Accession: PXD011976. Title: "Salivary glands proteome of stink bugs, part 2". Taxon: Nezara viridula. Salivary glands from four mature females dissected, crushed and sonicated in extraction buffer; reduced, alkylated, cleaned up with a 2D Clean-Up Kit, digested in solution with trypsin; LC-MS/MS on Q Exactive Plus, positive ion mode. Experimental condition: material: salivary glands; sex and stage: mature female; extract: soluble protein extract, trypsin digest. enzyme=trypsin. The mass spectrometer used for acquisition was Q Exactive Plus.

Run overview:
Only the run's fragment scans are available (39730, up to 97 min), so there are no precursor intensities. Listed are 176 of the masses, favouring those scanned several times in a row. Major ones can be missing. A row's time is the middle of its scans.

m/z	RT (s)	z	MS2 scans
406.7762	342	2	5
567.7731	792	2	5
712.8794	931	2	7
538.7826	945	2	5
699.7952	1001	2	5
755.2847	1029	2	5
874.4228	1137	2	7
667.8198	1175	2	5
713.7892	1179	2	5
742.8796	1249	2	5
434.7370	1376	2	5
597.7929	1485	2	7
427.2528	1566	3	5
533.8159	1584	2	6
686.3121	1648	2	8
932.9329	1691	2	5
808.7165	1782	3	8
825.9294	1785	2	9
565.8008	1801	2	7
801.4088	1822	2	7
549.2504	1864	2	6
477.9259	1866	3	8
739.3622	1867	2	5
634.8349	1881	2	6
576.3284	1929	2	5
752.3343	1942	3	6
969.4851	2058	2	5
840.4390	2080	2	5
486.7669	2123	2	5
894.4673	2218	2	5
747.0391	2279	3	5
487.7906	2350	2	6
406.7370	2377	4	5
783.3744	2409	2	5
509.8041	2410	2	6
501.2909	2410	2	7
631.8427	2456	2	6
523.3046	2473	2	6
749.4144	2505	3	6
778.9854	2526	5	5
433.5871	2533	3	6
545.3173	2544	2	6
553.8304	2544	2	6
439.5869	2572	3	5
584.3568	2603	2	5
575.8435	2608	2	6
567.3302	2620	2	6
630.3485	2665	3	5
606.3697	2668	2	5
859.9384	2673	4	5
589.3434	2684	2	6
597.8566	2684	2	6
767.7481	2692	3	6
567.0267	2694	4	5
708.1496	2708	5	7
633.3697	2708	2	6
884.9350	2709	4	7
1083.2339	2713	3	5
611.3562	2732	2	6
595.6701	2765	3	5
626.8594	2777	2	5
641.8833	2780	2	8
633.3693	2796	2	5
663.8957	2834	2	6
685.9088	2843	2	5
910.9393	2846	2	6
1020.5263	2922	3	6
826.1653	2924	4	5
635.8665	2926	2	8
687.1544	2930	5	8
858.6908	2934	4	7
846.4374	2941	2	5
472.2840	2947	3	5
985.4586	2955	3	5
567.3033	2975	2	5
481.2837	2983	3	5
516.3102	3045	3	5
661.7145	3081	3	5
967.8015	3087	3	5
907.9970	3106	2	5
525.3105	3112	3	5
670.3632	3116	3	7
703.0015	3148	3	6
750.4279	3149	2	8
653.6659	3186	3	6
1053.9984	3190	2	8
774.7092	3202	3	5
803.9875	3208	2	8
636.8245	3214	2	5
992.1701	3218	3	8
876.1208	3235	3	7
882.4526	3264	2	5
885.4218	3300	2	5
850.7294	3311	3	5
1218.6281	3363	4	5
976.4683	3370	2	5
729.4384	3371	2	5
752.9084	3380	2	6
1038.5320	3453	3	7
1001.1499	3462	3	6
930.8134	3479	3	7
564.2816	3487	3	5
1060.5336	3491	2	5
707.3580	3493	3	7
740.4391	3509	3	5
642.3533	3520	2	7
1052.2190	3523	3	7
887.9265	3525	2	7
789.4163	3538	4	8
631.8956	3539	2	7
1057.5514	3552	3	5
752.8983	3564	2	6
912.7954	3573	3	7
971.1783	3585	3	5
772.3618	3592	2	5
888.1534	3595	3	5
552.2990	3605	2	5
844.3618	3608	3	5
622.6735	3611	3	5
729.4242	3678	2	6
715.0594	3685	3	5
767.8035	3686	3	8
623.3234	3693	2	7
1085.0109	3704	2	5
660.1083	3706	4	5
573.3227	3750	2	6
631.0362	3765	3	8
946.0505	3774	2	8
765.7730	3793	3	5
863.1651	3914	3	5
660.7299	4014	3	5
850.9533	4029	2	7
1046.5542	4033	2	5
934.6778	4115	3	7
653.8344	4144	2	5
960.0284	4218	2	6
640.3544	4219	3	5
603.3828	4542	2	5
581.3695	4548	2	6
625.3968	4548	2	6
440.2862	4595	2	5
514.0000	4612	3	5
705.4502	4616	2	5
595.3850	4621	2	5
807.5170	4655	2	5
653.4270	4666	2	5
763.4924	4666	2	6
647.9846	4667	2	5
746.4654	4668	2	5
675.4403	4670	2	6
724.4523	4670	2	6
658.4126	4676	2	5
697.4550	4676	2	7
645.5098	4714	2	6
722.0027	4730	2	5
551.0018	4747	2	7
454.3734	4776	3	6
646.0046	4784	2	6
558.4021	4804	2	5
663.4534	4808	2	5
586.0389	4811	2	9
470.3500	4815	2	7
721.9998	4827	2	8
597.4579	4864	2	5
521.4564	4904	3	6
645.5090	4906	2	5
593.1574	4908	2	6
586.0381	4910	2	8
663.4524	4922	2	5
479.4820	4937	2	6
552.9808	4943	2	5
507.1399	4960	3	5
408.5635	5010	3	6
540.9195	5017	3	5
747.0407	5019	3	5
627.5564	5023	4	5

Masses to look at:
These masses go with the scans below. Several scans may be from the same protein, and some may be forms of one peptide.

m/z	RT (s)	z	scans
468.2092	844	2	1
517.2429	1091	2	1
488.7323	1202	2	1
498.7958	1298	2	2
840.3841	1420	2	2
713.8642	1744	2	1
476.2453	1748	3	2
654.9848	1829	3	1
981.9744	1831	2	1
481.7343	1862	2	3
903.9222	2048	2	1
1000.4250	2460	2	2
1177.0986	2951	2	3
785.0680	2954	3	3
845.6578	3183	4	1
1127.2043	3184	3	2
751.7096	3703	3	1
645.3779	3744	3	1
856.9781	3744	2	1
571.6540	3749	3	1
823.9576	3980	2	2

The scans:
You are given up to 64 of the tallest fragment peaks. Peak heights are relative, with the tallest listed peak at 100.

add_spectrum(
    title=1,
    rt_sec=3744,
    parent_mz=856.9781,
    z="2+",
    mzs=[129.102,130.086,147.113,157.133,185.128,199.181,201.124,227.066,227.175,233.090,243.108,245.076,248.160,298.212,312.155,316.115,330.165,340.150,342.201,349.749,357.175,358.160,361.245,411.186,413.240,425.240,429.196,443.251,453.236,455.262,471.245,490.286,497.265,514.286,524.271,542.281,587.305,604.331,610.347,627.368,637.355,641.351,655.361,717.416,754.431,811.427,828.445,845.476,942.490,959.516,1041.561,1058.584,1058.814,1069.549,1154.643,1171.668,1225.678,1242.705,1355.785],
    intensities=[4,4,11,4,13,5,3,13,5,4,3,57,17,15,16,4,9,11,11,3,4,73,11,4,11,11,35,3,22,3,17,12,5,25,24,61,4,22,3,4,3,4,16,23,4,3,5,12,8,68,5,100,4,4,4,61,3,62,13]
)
Peptide matches: {"EDILAIVNQLNELTK": "99%"}
From: K Homology domain-containing protein (NEZAVI_LOCUS5212, A0A9P0H3T1)
Assigned peaks: 147.113 is y1, 248.160 is y2, 361.245 is y3, 490.286 is y4, 604.331 is y5, 717.416 is y6, 845.476 is y7, 959.516 is y8, 1058.584 is y9, 1171.668 is y10, 1242.705 is y11, 1355.785 is y12, 245.076 is b2, 358.160 is b3, 471.245 is b4, 542.281 is b5, 655.361 is b6, 754.431 is b7, 129.102 is y1-H2O, 130.086 is y1-NH3, 587.305 is y5-NH3, 828.445 is y7-NH3, 942.490 is y8-NH3, 1041.561 is y9-NH3, 1154.643 is y10-NH3, 1225.678 is y11-NH3, 227.066 is b2-H2O, 340.150 is b3-H2O, 453.236 is b4-H2O, 524.271 is b5-H2O, 637.355 is b6-H2O, 330.165 is a3, 443.251 is a4, 514.286 is a5, 627.368 is a6, 157.133 is int LA-CO, 185.128 is int LA, 199.181 is int IL-CO, 227.175 is int IL, 243.108 is int NQ, 298.212 is int ILA, 342.201 is int DIL, 357.175 is int LNE, 413.240 is int DILA, 455.262 is int IVNQ

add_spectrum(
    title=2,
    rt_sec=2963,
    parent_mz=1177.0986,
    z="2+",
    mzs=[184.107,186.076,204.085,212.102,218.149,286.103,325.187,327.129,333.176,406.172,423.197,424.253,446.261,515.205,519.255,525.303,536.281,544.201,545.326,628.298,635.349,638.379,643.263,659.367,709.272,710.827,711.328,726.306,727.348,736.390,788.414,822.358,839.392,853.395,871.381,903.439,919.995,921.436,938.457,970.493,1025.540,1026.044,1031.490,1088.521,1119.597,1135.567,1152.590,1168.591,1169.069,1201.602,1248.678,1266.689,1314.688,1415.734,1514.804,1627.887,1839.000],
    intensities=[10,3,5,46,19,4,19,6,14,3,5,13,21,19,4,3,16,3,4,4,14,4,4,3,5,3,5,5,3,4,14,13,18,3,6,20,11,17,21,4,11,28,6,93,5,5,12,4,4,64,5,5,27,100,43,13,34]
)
Peptide matches: {"STDPNPNLVTIIGQDENVLDAK": "99%"}
From: K Homology domain-containing protein (NEZAVI_LOCUS5212, A0A9P0H3T1)
Assigned peaks: 218.149 is y2, 333.176 is y3, 446.261 is y4, 545.326 is y5, 659.367 is y6, 788.414 is y7, 903.439 is y8, 1031.490 is y9, 1088.521 is y10, 1201.602 is y11, 1314.688 is y12, 1415.734 is y13, 1514.804 is y14, 1627.887 is y15, 1839.000 is y17, 919.995 is y17^2, 1025.540 is y19^2, 515.205 is b5, 726.306 is b7, 839.392 is b8, 938.457 is b9, 1152.590 is b11, 286.103 is b3-H2O, 709.272 is b7-NH3, 822.358 is b8-NH3, 921.436 is b9-NH3, 1135.567 is b11-NH3, 1168.591 is precursor-NH3^2, 184.107 is int PN-CO, 212.102 is int PN, 325.187 is int PNL, 327.129 is int DPN, 423.197 is int PNPN, 424.253 is int PNLV, 525.303 is int PNLVT, 536.281 is int PNPNL, 635.349 is int PNPNLV

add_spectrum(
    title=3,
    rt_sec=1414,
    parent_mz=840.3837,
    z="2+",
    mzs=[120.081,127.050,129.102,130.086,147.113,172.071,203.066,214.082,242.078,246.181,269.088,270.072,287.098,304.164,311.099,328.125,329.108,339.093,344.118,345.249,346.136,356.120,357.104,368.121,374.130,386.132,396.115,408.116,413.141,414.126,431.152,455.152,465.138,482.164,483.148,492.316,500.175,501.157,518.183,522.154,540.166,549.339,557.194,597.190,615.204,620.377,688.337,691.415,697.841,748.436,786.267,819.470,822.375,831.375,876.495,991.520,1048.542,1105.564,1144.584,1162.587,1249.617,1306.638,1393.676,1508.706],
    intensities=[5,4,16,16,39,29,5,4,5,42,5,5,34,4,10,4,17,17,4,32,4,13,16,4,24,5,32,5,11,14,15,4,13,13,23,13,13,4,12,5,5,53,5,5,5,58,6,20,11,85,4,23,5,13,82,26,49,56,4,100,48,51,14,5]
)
Peptide matches: {"GNDSGSGGGN(+0.98)GAGAAGFVVK": "99%"}
From: K Homology domain-containing protein (NEZAVI_LOCUS5212, A0A9P0H3T1)
Assigned peaks: 147.113 is y1, 246.181 is y2, 345.249 is y3, 492.316 is y4, 549.339 is y5, 620.377 is y6, 691.415 is y7, 748.436 is y8, 819.470 is y9, 876.495 is y10, 991.520 is y11, 1048.542 is y12, 1105.564 is y13, 1162.587 is y14, 1249.617 is y15, 1306.638 is y16, 1393.676 is y17, 1508.706 is y18, 172.071 is b2, 287.098 is b3, 374.130 is b4, 431.152 is b5, 518.183 is b6, 129.102 is y1-H2O, 130.086 is y1-NH3, 688.337 is y17-H2O^2, 269.088 is b3-H2O, 270.072 is b3-NH3, 356.120 is b4-H2O, 357.104 is b4-NH3, 413.141 is b5-H2O, 414.126 is b5-NH3, 500.175 is b6-H2O, 501.157 is b6-NH3, 557.194 is b7-H2O, 615.204 is b8-NH3, 786.267 is b10-H2O, 346.136 is a4, 831.375 is precursor-H2O^2, 203.066 is int DS, 304.164 is int GFV, 120.081 is immonium F

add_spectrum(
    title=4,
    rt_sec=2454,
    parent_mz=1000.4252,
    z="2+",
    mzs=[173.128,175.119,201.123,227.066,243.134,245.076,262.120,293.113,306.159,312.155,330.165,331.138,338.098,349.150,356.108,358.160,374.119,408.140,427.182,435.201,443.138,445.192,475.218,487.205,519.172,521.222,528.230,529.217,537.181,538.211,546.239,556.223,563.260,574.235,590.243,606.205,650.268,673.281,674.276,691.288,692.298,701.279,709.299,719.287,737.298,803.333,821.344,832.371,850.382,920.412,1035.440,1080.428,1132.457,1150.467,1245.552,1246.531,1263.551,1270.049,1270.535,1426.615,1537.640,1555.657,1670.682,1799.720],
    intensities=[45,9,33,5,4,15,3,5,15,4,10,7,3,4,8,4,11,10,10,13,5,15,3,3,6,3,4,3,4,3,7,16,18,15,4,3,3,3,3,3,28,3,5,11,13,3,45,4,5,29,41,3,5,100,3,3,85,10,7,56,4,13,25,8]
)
Peptide matches: {"SLEDEYLDDVEEQEMR": "99%"}
From: K Homology domain-containing protein (NEZAVI_LOCUS5212, A0A9P0H3T1)
Assigned peaks: 175.119 is y1, 306.159 is y2, 435.201 is y3, 563.260 is y4, 692.298 is y5, 821.344 is y6, 920.412 is y7, 1035.440 is y8, 1150.467 is y9, 1263.551 is y10, 1426.615 is y11, 1555.657 is y12, 1670.682 is y13, 1799.720 is y14, 201.123 is b2, 330.165 is b3, 445.192 is b4, 574.235 is b5, 737.298 is b6, 850.382 is b7, 1080.428 is b9, 546.239 is y4-NH3, 803.333 is y6-H2O, 1132.457 is y9-H2O, 1246.531 is y10-NH3, 1537.640 is y12-H2O, 312.155 is b3-H2O, 427.182 is b4-H2O, 556.223 is b5-H2O, 719.287 is b6-H2O, 832.371 is b7-H2O, 173.128 is a2, 709.299 is a6, 227.066 is int ED-H2O, 243.134 is int LE, 245.076 is int ED, 293.113 is int EY, 356.108 is int EDE-H2O, 358.160 is int LED, 374.119 is int EDE, 408.140 is int DEY, 487.205 is int LEDE, 521.222 is int DEYL, 537.181 is int EDEY

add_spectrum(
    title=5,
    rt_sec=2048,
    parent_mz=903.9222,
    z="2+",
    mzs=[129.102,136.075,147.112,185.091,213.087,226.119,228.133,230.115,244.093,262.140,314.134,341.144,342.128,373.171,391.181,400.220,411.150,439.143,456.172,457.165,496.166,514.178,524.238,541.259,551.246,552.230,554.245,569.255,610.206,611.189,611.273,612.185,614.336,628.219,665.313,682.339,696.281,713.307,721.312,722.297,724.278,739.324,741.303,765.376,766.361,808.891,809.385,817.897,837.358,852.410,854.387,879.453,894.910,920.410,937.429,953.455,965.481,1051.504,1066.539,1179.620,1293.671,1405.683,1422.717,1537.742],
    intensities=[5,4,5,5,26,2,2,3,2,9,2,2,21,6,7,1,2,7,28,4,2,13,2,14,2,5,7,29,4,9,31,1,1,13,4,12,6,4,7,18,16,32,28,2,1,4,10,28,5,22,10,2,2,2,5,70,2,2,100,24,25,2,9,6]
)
Peptide matches: {"GDPDENIITIQGYEDK": "99%"}
From: K Homology domain-containing protein (NEZAVI_LOCUS5212, A0A9P0H3T1)
Assigned peaks: 147.112 is y1, 262.140 is y2, 391.181 is y3, 554.245 is y4, 739.324 is y6, 852.410 is y7, 953.455 is y8, 1066.539 is y9, 1179.620 is y10, 1293.671 is y11, 1422.717 is y12, 1537.742 is y13, 817.897 is y14^2, 514.178 is b5, 628.219 is b6, 741.303 is b7, 854.387 is b8, 129.102 is y1-H2O, 373.171 is y3-H2O, 721.312 is y6-H2O, 722.297 is y6-NH3, 1405.683 is y12-NH3, 808.891 is y14-H2O^2, 809.385 is y14-NH3^2, 496.166 is b5-H2O, 610.206 is b6-H2O, 611.189 is b6-NH3, 724.278 is b7-NH3, 837.358 is b8-NH3, 937.429 is b9-H2O, 713.307 is a7, 894.910 is precursor-H2O^2, 185.091 is int DP-CO, 213.087 is int DP, 228.133 is int NI, 244.093 is int EN, 342.128 is int PDE, 400.220 is int TIQG, 456.172 is int PDEN, 569.255 is int PDENI, 682.339 is int PDENII, 136.075 is immonium Y

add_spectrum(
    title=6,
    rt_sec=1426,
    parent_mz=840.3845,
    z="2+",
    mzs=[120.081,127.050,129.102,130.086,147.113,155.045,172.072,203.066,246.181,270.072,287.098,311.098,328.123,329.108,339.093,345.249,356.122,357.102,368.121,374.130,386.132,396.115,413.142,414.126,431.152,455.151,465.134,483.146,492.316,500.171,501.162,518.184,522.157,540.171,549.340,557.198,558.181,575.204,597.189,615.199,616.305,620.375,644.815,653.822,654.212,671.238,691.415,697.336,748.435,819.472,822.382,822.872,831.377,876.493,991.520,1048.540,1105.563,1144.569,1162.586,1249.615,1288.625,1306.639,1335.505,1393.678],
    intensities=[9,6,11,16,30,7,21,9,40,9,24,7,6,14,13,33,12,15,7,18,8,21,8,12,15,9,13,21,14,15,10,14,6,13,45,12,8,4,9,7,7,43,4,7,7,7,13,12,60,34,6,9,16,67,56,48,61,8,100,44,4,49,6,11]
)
The same precursor as scan 3 and at about the same time. Recurring here: that scan's y10, y11, y12, y13, y14, y15, y16 and y17.
Peptide matches: {"GNDSGSGGGN(+0.98)GAGAAGFVVK": "99%"}
From: K Homology domain-containing protein (NEZAVI_LOCUS5212, A0A9P0H3T1)
Assigned peaks: 147.113 is y1, 246.181 is y2, 345.249 is y3, 492.316 is y4, 549.340 is y5, 620.375 is y6, 691.415 is y7, 748.435 is y8, 819.472 is y9, 876.493 is y10, 991.520 is y11, 1048.540 is y12, 1105.563 is y13, 1162.586 is y14, 1249.615 is y15, 1306.639 is y16, 653.822 is y16^2, 1393.678 is y17, 697.336 is y17^2, 172.072 is b2, 287.098 is b3, 374.130 is b4, 431.152 is b5, 518.184 is b6, 575.204 is b7, 129.102 is y1-H2O, 130.086 is y1-NH3, 616.305 is y15-H2O^2, 1288.625 is y16-H2O, 644.815 is y16-H2O^2, 155.045 is b2-NH3, 270.072 is b3-NH3, 356.122 is b4-H2O, 357.102 is b4-NH3, 413.142 is b5-H2O, 414.126 is b5-NH3, 500.171 is b6-H2O, 501.162 is b6-NH3, 557.198 is b7-H2O, 558.181 is b7-NH3, 615.199 is b8-NH3, 671.238 is b9-H2O, 831.377 is precursor-H2O^2, 203.066 is int DS, 120.081 is immonium F

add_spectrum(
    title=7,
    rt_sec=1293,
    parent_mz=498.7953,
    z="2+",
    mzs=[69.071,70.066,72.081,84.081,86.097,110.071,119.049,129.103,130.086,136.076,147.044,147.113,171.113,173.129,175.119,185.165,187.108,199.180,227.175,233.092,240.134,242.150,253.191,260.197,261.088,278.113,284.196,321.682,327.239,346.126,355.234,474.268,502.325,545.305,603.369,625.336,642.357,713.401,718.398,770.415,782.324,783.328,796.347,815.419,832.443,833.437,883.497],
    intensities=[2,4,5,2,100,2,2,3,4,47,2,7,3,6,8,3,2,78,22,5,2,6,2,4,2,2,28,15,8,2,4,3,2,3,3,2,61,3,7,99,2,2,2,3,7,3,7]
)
Peptide matches: {"IIGAPAAVER": "99%"}
From: K Homology domain-containing protein (NEZAVI_LOCUS5212, A0A9P0H3T1)
Assigned peaks: 175.119 is y1, 474.268 is y4, 545.305 is y5, 642.357 is y6, 321.682 is y6^2, 713.401 is y7, 770.415 is y8, 883.497 is y9, 227.175 is b2, 284.196 is b3, 355.234 is b4, 625.336 is y6-NH3, 199.180 is a2, 327.239 is a4, 171.113 is int IG, 240.134 is int APA, 242.150 is int IGA, 70.066 is immonium P, 72.081 is immonium V, 86.097 is immonium L/I
Likely also present: YNDTELIK, 2+, precursor 498.26. Ions: 147.113 is y1, 260.197 is y2, 278.113 is b2, 502.325 is y4, 603.369 is y5, 718.398 is y6, 832.443 is y7

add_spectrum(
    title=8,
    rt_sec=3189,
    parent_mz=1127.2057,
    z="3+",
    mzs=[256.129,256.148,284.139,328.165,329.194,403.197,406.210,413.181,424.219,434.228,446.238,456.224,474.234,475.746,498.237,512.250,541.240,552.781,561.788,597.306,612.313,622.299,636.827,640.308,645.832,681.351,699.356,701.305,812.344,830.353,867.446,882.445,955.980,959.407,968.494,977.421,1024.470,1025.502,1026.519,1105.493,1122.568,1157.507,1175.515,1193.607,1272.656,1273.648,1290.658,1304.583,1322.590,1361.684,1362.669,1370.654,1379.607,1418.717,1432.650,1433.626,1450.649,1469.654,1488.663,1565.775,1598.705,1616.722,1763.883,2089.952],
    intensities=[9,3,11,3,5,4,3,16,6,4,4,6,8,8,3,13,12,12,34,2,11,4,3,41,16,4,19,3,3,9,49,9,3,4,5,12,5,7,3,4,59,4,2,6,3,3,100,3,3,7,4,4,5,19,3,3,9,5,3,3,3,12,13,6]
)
Peptide matches: {"GAPWEVPDTASTQEFPTFGAPAPGTPAPSWGPR": "99%"}
From: K Homology domain-containing protein (NEZAVI_LOCUS5212, A0A9P0H3T1)
Assigned peaks: 329.194 is y3, 699.356 is y6, 867.446 is y8, 434.228 is y8^2, 968.494 is y9, 1122.568 is y11, 561.788 is y11^2, 1193.607 is y12, 597.306 is y12^2, 1290.658 is y13, 645.832 is y13^2, 1361.684 is y14, 681.351 is y14^2, 1418.717 is y15, 1565.775 is y16, 1763.883 is y18, 882.445 is y18^2, 955.980 is y19^2, 1370.654 is y27^2, 541.240 is b5, 640.308 is b6, 1024.470 is b10, 1469.654 is b14, 1616.722 is b15, 2089.952 is b20, 475.746 is y9-H2O^2, 552.781 is y11-H2O^2, 1272.656 is y13-H2O, 636.827 is y13-H2O^2, 622.299 is b6-H2O, 1322.590 is b13-H2O, 1598.705 is b15-H2O, 612.313 is a6, 256.129 is int PGT, 284.139 is int PW, 403.197 is int PTFG, 413.181 is int PWE, 424.219 is int PAPGT, 474.234 is int PTFGA, 512.250 is int PWEV

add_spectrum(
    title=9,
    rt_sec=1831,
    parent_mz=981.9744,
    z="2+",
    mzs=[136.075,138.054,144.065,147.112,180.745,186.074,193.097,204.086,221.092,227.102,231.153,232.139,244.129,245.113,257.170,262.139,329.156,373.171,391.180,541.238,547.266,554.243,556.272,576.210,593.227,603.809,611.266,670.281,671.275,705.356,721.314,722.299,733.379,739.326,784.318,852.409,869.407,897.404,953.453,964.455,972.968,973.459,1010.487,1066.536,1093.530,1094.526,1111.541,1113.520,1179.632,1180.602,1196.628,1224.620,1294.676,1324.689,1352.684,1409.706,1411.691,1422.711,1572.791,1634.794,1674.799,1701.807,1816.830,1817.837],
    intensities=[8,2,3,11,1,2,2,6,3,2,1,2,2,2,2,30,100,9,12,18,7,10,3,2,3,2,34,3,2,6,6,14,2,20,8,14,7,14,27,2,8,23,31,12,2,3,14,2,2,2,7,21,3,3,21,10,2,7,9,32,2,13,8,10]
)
Compared with scan 5, this peptide measures about 156.10 Da heavier. The peaks in common include that scan's y3, y4, y6, y7, y8, y9, y10 and y12. Moved by the same mass: that scan's b5 to 670.281 (b6 here), b6 to 784.318 (b7 here), b7 to 897.404 (b8 here), b8 to 1010.487 (b9 here).
Peptide matches: {"RGDPDENIITIQGYEDK": "99%"}
From: K Homology domain-containing protein (NEZAVI_LOCUS5212, A0A9P0H3T1)
Assigned peaks: 147.112 is y1, 262.139 is y2, 391.180 is y3, 554.243 is y4, 611.266 is y5, 739.326 is y6, 852.409 is y7, 953.453 is y8, 1066.536 is y9, 1179.632 is y10, 1422.711 is y12, 1634.794 is y14, 329.156 is b3, 541.238 is b5, 670.281 is b6, 784.318 is b7, 897.404 is b8, 1010.487 is b9, 1111.541 is b10, 556.272 is b10^2, 1224.620 is b11, 1352.684 is b12, 1409.706 is b13, 705.356 is b13^2, 1572.791 is b14, 1701.807 is b15, 1816.830 is b16, 244.129 is y2-H2O, 245.113 is y2-NH3, 373.171 is y3-H2O, 721.314 is y6-H2O, 722.299 is y6-NH3, 1093.530 is b10-H2O, 1094.526 is b10-NH3, 547.266 is b10-H2O^2, 603.809 is b11-H2O^2, 869.407 is a8, 1196.628 is a11, 1324.689 is a12, 972.968 is precursor-H2O^2, 973.459 is precursor-NH3^2, 193.097 is int GY-CO, 221.092 is int GY, 136.075 is immonium Y, 1817.837 is b16 M+1

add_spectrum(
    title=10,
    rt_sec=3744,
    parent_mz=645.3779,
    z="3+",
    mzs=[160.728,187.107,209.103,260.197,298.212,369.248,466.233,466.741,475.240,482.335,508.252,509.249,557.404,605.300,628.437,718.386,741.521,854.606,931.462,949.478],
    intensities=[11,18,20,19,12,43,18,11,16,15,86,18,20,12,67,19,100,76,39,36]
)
Peptide matches: {"AHVEAPISGSMILAAILLK": "99%"}
From: NADH-ubiquinone oxidoreductase chain 4 (ND4, B7S644)
Assigned peaks: 260.197 is y2, 557.404 is y5, 628.437 is y6, 741.521 is y7, 854.606 is y8, 209.103 is b2, 508.252 is b5, 605.300 is b6, 718.386 is b7, 949.478 is b10, 475.240 is b10^2, 931.462 is b10-H2O, 466.233 is b10-H2O^2, 298.212 is int ILA, 369.248 is int ILAA

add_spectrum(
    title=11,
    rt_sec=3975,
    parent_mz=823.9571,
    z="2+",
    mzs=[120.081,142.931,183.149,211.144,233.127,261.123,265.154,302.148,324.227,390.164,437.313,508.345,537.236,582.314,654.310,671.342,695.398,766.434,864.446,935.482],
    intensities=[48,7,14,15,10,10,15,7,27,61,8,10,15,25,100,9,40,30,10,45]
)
Peptide matches: not identified

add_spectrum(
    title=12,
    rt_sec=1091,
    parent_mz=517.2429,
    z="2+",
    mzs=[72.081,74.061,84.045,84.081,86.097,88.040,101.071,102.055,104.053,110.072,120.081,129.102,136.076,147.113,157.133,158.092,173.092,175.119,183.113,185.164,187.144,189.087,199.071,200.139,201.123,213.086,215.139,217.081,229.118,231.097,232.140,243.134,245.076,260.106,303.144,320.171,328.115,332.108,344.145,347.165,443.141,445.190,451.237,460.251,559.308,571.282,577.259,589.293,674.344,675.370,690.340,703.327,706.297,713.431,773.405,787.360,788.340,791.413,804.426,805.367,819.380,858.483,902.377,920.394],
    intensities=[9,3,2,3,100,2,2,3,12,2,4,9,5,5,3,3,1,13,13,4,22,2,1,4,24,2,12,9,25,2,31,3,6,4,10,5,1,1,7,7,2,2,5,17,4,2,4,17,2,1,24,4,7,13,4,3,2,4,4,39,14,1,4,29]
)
Peptide matches: {"IDEEKEDR": "35%"}
From: K Homology domain-containing protein (NEZAVI_LOCUS5212, A0A9P0H3T1), if the peptide is right
Assigned peaks: 175.119 is y1, 805.367 is y6, 920.394 is y7, 229.118 is b2, 158.092 is y1-NH3, 787.360 is y6-H2O, 788.340 is y6-NH3, 902.377 is y7-H2O, 201.123 is a2, 217.081 is int DE-CO, 245.076 is int DE, 84.045 is immonium E-H2O, 84.081 is immonium K-NH3, 86.097 is immonium L/I, 88.040 is immonium D, 102.055 is immonium E

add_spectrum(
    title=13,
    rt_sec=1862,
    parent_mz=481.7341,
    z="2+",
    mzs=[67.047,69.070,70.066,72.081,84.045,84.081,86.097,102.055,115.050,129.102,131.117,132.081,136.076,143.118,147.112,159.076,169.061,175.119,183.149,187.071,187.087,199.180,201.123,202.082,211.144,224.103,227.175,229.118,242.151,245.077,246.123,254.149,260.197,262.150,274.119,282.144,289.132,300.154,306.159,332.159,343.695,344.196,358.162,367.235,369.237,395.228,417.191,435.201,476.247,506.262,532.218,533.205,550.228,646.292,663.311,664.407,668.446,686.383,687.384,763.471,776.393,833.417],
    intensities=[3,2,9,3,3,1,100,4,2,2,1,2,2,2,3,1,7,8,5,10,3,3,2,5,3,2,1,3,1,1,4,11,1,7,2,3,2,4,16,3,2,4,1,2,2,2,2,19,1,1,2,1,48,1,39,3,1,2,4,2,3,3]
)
Peptide matches: {"EGILDEMR": "99%"}
From: K Homology domain-containing protein (NEZAVI_LOCUS5212, A0A9P0H3T1)
Assigned peaks: 175.119 is y1, 306.159 is y2, 435.201 is y3, 550.228 is y4, 663.311 is y5, 332.159 is y5^2, 776.393 is y6, 833.417 is y7, 187.071 is b2, 300.154 is b3, 289.132 is y2-NH3, 417.191 is y3-H2O, 532.218 is y4-H2O, 533.205 is y4-NH3, 169.061 is b2-H2O, 282.144 is b3-H2O, 395.228 is b4-H2O, 102.055 is a1, 159.076 is a2, 199.180 is int IL-CO, 201.123 is int LD-CO, 227.175 is int IL, 229.118 is int LD, 245.077 is int DE, 358.162 is int LDE, 84.045 is immonium E-H2O, 86.097 is immonium L/I

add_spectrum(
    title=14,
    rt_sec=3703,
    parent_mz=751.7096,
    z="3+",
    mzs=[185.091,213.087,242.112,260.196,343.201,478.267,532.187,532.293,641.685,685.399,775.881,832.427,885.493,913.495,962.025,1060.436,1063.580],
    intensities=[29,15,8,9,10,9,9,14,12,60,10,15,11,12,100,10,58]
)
Peptide matches: no confident match

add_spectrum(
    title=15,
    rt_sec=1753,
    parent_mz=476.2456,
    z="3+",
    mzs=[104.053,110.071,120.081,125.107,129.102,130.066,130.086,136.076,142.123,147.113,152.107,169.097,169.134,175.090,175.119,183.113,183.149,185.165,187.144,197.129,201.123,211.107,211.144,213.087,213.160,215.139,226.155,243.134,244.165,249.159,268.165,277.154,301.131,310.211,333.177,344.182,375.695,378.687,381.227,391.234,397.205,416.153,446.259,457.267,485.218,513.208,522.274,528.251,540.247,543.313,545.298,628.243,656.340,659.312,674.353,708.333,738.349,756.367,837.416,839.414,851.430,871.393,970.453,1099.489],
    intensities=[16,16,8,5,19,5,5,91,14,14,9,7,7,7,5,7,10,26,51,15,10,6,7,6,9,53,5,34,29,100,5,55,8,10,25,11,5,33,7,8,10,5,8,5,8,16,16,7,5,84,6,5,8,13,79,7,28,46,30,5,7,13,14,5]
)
Peptide matches: {"LTLEVDPDYHPK": "99%"}
From: K Homology domain-containing protein (NEZAVI_LOCUS5212, A0A9P0H3T1)
Assigned peaks: 147.113 is y1, 244.165 is y2, 381.227 is y3, 659.312 is y5, 756.367 is y6, 378.687 is y6^2, 871.393 is y7, 970.453 is y8, 215.139 is b2, 457.267 is b4, 129.102 is y1-H2O, 130.086 is y1-NH3, 226.155 is y2-H2O, 738.349 is y6-H2O, 197.129 is b2-H2O, 310.211 is b3-H2O, 187.144 is a2, 344.182 is int TLE, 416.153 is int DYH, 513.208 is int PDYH, 110.071 is immonium H, 136.076 is immonium Y
Likely also present: LYMPIGEK, 2+, precursor 475.75. Ions: 277.154 is b2, 333.177 is y3, 446.259 is y4, 543.313 is y5, 674.353 is y6, 837.416 is y7

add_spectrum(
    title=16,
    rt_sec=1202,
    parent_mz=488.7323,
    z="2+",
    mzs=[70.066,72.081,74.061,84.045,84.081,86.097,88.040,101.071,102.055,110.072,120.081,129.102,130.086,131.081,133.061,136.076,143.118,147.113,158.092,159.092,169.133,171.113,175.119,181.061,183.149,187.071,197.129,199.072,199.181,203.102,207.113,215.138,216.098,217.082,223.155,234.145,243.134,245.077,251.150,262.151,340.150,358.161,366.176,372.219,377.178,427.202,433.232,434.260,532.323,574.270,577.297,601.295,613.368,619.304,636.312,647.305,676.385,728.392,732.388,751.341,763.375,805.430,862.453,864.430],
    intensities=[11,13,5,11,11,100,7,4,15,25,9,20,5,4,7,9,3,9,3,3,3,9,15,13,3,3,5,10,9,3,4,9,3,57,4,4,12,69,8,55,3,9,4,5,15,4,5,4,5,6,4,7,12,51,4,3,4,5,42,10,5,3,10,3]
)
Peptide matches: {"DELEIDSR": "98%"}
From: K Homology domain-containing protein (NEZAVI_LOCUS5212, A0A9P0H3T1)
Assigned peaks: 175.119 is y1, 262.151 is y2, 377.178 is y3, 619.304 is y5, 732.388 is y6, 245.077 is b2, 358.161 is b3, 158.092 is y1-NH3, 601.295 is y5-H2O, 340.150 is b3-H2O, 88.040 is a1, 217.082 is a2, 215.138 is int EL-CO, 243.134 is int EL, 84.045 is immonium E-H2O, 86.097 is immonium L/I, 102.055 is immonium E

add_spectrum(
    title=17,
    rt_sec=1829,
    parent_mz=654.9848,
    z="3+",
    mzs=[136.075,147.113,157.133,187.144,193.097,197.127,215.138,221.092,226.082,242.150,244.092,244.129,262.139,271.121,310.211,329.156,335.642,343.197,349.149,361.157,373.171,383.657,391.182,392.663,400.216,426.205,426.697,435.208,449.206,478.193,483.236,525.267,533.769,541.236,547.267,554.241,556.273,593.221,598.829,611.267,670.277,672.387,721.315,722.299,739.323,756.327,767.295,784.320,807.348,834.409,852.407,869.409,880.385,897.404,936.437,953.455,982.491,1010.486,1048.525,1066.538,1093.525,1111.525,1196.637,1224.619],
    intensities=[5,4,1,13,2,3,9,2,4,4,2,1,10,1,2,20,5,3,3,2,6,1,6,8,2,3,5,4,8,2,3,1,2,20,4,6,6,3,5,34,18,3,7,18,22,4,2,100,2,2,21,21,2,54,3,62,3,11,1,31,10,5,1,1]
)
Same neutral mass as scan 9, in a different charge state and at about the same time. Recurring here: scan 9's y2, y3, y4, y5, y6, y7, y8 and y9.
Peptide matches: {"RGDPDENIITIQGYEDK": "99%"}
From: K Homology domain-containing protein (NEZAVI_LOCUS5212, A0A9P0H3T1)
Assigned peaks: 147.113 is y1, 262.139 is y2, 391.182 is y3, 554.241 is y4, 611.267 is y5, 739.323 is y6, 852.407 is y7, 953.455 is y8, 1066.538 is y9, 533.769 is y9^2, 329.156 is b3, 426.205 is b4, 541.236 is b5, 271.121 is b5^2, 670.277 is b6, 335.642 is b6^2, 784.320 is b7, 392.663 is b7^2, 897.404 is b8, 449.206 is b8^2, 1010.486 is b9, 1111.525 is b10, 556.273 is b10^2, 1224.619 is b11, 244.129 is y2-H2O, 373.171 is y3-H2O, 721.315 is y6-H2O, 722.299 is y6-NH3, 361.157 is y6-H2O^2, 936.437 is y8-NH3, 1048.525 is y9-H2O, 767.295 is b7-NH3, 383.657 is b7-H2O^2, 880.385 is b8-NH3, 1093.525 is b10-H2O, 547.267 is b10-H2O^2, 756.327 is a7, 869.409 is a8, 982.491 is a9, 187.144 is int IT-CO, 193.097 is int GY-CO, 197.127 is int IT-H2O, 215.138 is int IT, 221.092 is int GY, 226.082 is int EN-H2O, 242.150 is int IQ, 244.092 is int EN, 343.197 is int TIQ, 349.149 is int QGY, 400.216 is int TIQG, 478.193 is int QGYE, 136.075 is immonium Y

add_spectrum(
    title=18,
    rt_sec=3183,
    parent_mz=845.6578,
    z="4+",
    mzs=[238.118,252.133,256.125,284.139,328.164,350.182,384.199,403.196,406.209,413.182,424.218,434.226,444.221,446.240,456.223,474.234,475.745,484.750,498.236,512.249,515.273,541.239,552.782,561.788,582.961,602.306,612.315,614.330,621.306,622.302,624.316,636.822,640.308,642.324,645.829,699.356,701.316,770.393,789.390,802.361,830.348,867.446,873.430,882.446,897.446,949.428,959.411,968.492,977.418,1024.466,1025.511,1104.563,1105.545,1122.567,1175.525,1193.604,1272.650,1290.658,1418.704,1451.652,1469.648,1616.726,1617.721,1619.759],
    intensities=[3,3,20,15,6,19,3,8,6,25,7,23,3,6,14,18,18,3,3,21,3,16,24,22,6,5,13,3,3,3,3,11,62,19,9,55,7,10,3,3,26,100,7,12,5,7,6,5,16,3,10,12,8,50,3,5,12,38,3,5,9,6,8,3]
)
Same neutral mass as scan 8, at another charge and at about the same time. The peaks in common include that scan's y9, y11, y11^2, y12, y13, y13^2, y15 and y18^2.
Peptide matches: {"GAPWEVPDTASTQEFPTFGAPAPGTPAPSWGPR": "99%"}
From: K Homology domain-containing protein (NEZAVI_LOCUS5212, A0A9P0H3T1)
Assigned peaks: 515.273 is y4, 602.306 is y5, 699.356 is y6, 350.182 is y6^2, 770.393 is y7, 867.446 is y8, 434.226 is y8^2, 968.492 is y9, 484.750 is y9^2, 1025.511 is y10, 1122.567 is y11, 561.788 is y11^2, 1193.604 is y12, 1290.658 is y13, 645.829 is y13^2, 1418.704 is y15, 882.446 is y18^2, 541.239 is b5, 640.308 is b6, 1024.466 is b10, 1469.648 is b14, 1616.726 is b15, 475.745 is y9-H2O^2, 1104.563 is y11-H2O, 1105.545 is y11-NH3, 552.782 is y11-H2O^2, 1272.650 is y13-H2O, 636.822 is y13-H2O^2, 622.302 is b6-H2O, 1451.652 is b14-H2O, 612.315 is a6, 284.139 is int PW, 403.196 is int PTFG, 413.182 is int PWE, 424.218 is int PAPGT, 474.234 is int PTFGA, 512.249 is int PWEV, 1617.721 is b15 M+1

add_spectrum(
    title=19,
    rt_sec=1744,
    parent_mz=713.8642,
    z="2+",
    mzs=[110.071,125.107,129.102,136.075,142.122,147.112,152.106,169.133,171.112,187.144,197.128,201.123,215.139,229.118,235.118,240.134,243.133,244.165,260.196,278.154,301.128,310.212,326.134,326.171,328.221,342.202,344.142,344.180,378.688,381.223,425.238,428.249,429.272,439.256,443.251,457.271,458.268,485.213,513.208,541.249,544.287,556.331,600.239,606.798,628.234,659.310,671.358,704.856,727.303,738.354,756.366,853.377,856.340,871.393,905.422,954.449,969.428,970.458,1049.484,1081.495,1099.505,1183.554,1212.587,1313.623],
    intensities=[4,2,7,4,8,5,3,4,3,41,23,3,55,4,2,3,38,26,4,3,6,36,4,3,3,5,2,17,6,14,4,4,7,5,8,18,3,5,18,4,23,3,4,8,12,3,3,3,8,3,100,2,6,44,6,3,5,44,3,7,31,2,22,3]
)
The same neutral mass as scan 15, at another charge and at about the same time. The peaks in common include that scan's y1, y2, y3, y5, y6, y6^2, y7 and y8.
Peptide matches: {"LTLEVDPDYHPK": "99%"}
From: K Homology domain-containing protein (NEZAVI_LOCUS5212, A0A9P0H3T1)
Assigned peaks: 147.112 is y1, 244.165 is y2, 381.223 is y3, 544.287 is y4, 659.310 is y5, 756.366 is y6, 378.688 is y6^2, 871.393 is y7, 970.458 is y8, 1099.505 is y9, 1212.587 is y10, 606.798 is y10^2, 1313.623 is y11, 215.139 is b2, 328.221 is b3, 556.331 is b5, 671.358 is b6, 1183.554 is b10, 129.102 is y1-H2O, 738.354 is y6-H2O, 853.377 is y7-H2O, 1081.495 is y9-H2O, 541.249 is y9-H2O^2, 197.128 is b2-H2O, 310.212 is b3-H2O, 439.256 is b4-H2O, 187.144 is a2, 704.856 is precursor-H2O^2, 201.123 is int EV-CO, 229.118 is int EV, 235.118 is int HP, 243.133 is int LE, 301.128 is int YH, 326.134 is int EVD-H2O, 326.171 is int TLE-H2O, 342.202 is int LEV, 344.142 is int EVD, 344.180 is int TLE, 443.251 is int TLEV, 513.208 is int PDYH, 110.071 is immonium H, 136.075 is immonium Y

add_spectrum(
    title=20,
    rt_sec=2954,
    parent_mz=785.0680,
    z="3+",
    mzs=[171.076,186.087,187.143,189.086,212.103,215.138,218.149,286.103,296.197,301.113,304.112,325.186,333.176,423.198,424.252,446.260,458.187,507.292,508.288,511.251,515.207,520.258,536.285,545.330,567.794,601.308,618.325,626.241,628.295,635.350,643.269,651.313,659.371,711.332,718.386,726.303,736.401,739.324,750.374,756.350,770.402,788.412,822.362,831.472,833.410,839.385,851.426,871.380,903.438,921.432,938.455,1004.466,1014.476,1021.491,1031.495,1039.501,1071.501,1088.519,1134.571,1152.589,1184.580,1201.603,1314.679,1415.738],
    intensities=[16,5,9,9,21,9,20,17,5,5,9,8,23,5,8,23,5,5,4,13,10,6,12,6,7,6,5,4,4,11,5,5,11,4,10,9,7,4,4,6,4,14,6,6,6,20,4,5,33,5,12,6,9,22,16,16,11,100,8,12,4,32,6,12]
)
The same neutral mass as scan 2, at another charge and at about the same time. Recurring here: scan 2's y6, y7, y8, y9, y10, y11, y12 and y13.
Peptide matches: {"STDPNPNLVTIIGQDENVLDAK": "99%"}
From: K Homology domain-containing protein (NEZAVI_LOCUS5212, A0A9P0H3T1)
Assigned peaks: 218.149 is y2, 333.176 is y3, 446.260 is y4, 545.330 is y5, 659.371 is y6, 788.412 is y7, 903.438 is y8, 1031.495 is y9, 1088.519 is y10, 1201.603 is y11, 601.308 is y11^2, 1314.679 is y12, 1415.738 is y13, 189.086 is b2, 304.112 is b3, 515.207 is b5, 726.303 is b7, 839.385 is b8, 938.455 is b9, 1039.501 is b10, 1152.589 is b11, 770.402 is y7-H2O, 1014.476 is y9-NH3, 1071.501 is y10-NH3, 1184.580 is y11-NH3, 171.076 is b2-H2O, 286.103 is b3-H2O, 822.362 is b8-NH3, 921.432 is b9-NH3, 1021.491 is b10-H2O, 1134.571 is b11-H2O, 186.087 is int GQ, 187.143 is int TI-CO, 212.103 is int PN, 215.138 is int TI, 301.113 is int GQD, 325.186 is int PNL, 423.198 is int PNPN, 424.252 is int PNLV, 458.187 is int DENV, 536.285 is int PNPNL, 635.350 is int PNPNLV

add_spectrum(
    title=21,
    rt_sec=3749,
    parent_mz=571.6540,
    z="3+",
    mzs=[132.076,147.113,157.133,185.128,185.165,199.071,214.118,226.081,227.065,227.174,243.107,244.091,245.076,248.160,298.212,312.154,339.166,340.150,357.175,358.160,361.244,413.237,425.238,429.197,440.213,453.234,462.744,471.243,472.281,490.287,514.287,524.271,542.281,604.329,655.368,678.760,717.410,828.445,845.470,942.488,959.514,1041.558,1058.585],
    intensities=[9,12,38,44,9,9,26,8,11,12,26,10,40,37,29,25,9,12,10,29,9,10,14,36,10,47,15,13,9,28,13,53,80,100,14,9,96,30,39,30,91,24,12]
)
Same neutral mass as scan 1, in a different charge state and at about the same time. The peaks in common include that scan's y2, y3, y4, y5, y6, y7, y8 and y9.
Peptide matches: {"EDILAIVNQLNELTK": "99%"}
From: K Homology domain-containing protein (NEZAVI_LOCUS5212, A0A9P0H3T1)
Assigned peaks: 147.113 is y1, 248.160 is y2, 361.244 is y3, 490.287 is y4, 604.329 is y5, 717.410 is y6, 845.470 is y7, 959.514 is y8, 1058.585 is y9, 245.076 is b2, 358.160 is b3, 471.243 is b4, 542.281 is b5, 655.368 is b6, 828.445 is y7-NH3, 942.488 is y8-NH3, 1041.558 is y9-NH3, 227.065 is b2-H2O, 340.150 is b3-H2O, 453.234 is b4-H2O, 524.271 is b5-H2O, 514.287 is a5, 157.133 is int LA-CO, 185.128 is int LA, 214.118 is int VN, 226.081 is int NE-H2O, 227.174 is int IL, 243.107 is int NQ, 244.091 is int NE, 298.212 is int ILA, 339.166 is int LNE-H2O, 357.175 is int LNE, 413.237 is int DILA

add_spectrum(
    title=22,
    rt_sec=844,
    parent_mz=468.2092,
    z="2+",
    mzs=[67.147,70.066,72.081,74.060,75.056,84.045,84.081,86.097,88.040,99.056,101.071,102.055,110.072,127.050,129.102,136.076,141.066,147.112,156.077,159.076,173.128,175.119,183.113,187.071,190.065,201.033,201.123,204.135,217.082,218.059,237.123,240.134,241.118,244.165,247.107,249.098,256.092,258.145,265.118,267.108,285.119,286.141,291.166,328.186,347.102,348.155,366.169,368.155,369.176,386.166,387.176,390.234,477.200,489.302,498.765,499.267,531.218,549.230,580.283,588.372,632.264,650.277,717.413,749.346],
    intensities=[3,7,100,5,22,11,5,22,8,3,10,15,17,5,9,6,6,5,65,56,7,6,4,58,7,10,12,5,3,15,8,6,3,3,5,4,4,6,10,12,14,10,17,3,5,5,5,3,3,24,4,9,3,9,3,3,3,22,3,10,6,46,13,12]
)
Peptide matches: not identified
Some peaks fit a peptide that may have been co-isolated: GC(+57.02)EVVVSGK, 2+, precursor 467.74. Ions: 147.112 is y1, 204.135 is y2, 218.059 is b2, 291.166 is y3, 347.102 is b3, 390.234 is y4, 489.302 is y5, 588.372 is y6, 717.413 is y7

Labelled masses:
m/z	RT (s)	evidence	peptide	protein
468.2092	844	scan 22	no label	-
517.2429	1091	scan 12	IDEEKEDR (only a guess)	K Homology domain-containing protein (A0A9P0H3T1), if the peptide is right
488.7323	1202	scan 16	DELEIDSR	K Homology domain-containing protein (A0A9P0H3T1)
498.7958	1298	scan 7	IIGAPAAVER	K Homology domain-containing protein (A0A9P0H3T1)
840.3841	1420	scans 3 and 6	GNDSGSGGGN(+0.98)GAGAAGFVVK	K Homology domain-containing protein (A0A9P0H3T1)
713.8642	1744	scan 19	LTLEVDPDYHPK	K Homology domain-containing protein (A0A9P0H3T1)
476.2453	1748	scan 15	LTLEVDPDYHPK	K Homology domain-containing protein (A0A9P0H3T1)
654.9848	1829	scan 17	RGDPDENIITIQGYEDK	K Homology domain-containing protein (A0A9P0H3T1)
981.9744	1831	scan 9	RGDPDENIITIQGYEDK	K Homology domain-containing protein (A0A9P0H3T1)
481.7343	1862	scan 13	EGILDEMR	K Homology domain-containing protein (A0A9P0H3T1)
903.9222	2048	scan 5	GDPDENIITIQGYEDK	K Homology domain-containing protein (A0A9P0H3T1)
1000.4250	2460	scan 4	SLEDEYLDDVEEQEMR	K Homology domain-containing protein (A0A9P0H3T1)
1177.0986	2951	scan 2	STDPNPNLVTIIGQDENVLDAK	K Homology domain-containing protein (A0A9P0H3T1)
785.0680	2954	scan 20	STDPNPNLVTIIGQDENVLDAK	K Homology domain-containing protein (A0A9P0H3T1)
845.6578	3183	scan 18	GAPWEVPDTASTQEFPTFGAPAPGTPAPSWGPR	K Homology domain-containing protein (A0A9P0H3T1)
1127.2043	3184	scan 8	GAPWEVPDTASTQEFPTFGAPAPGTPAPSWGPR	K Homology domain-containing protein (A0A9P0H3T1)
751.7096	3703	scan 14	no label	-
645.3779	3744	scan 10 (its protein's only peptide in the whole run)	AHVEAPISGSMILAAILLK	ND4 (rests on one peptide)
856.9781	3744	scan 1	EDILAIVNQLNELTK	K Homology domain-containing protein (A0A9P0H3T1)
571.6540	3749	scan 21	EDILAIVNQLNELTK	K Homology domain-containing protein (A0A9P0H3T1)
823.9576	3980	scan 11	no label	-

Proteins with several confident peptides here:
- Scans 1, 2, 3, 4, 5, 6, 7, 8, 9, 13, 15, 16, 17, 18, 19, 20 and 21: 11 peptides of K Homology domain-containing protein (NEZAVI_LOCUS5212, A0A9P0H3T1). These scans cover residues 989-998, 1001-1008, 1024-1035, 1060-1076, 1082-1104, 1133-1154, 1159-1174 and 1183-1235 of its 1236 residues. Scan 12 may belong here too.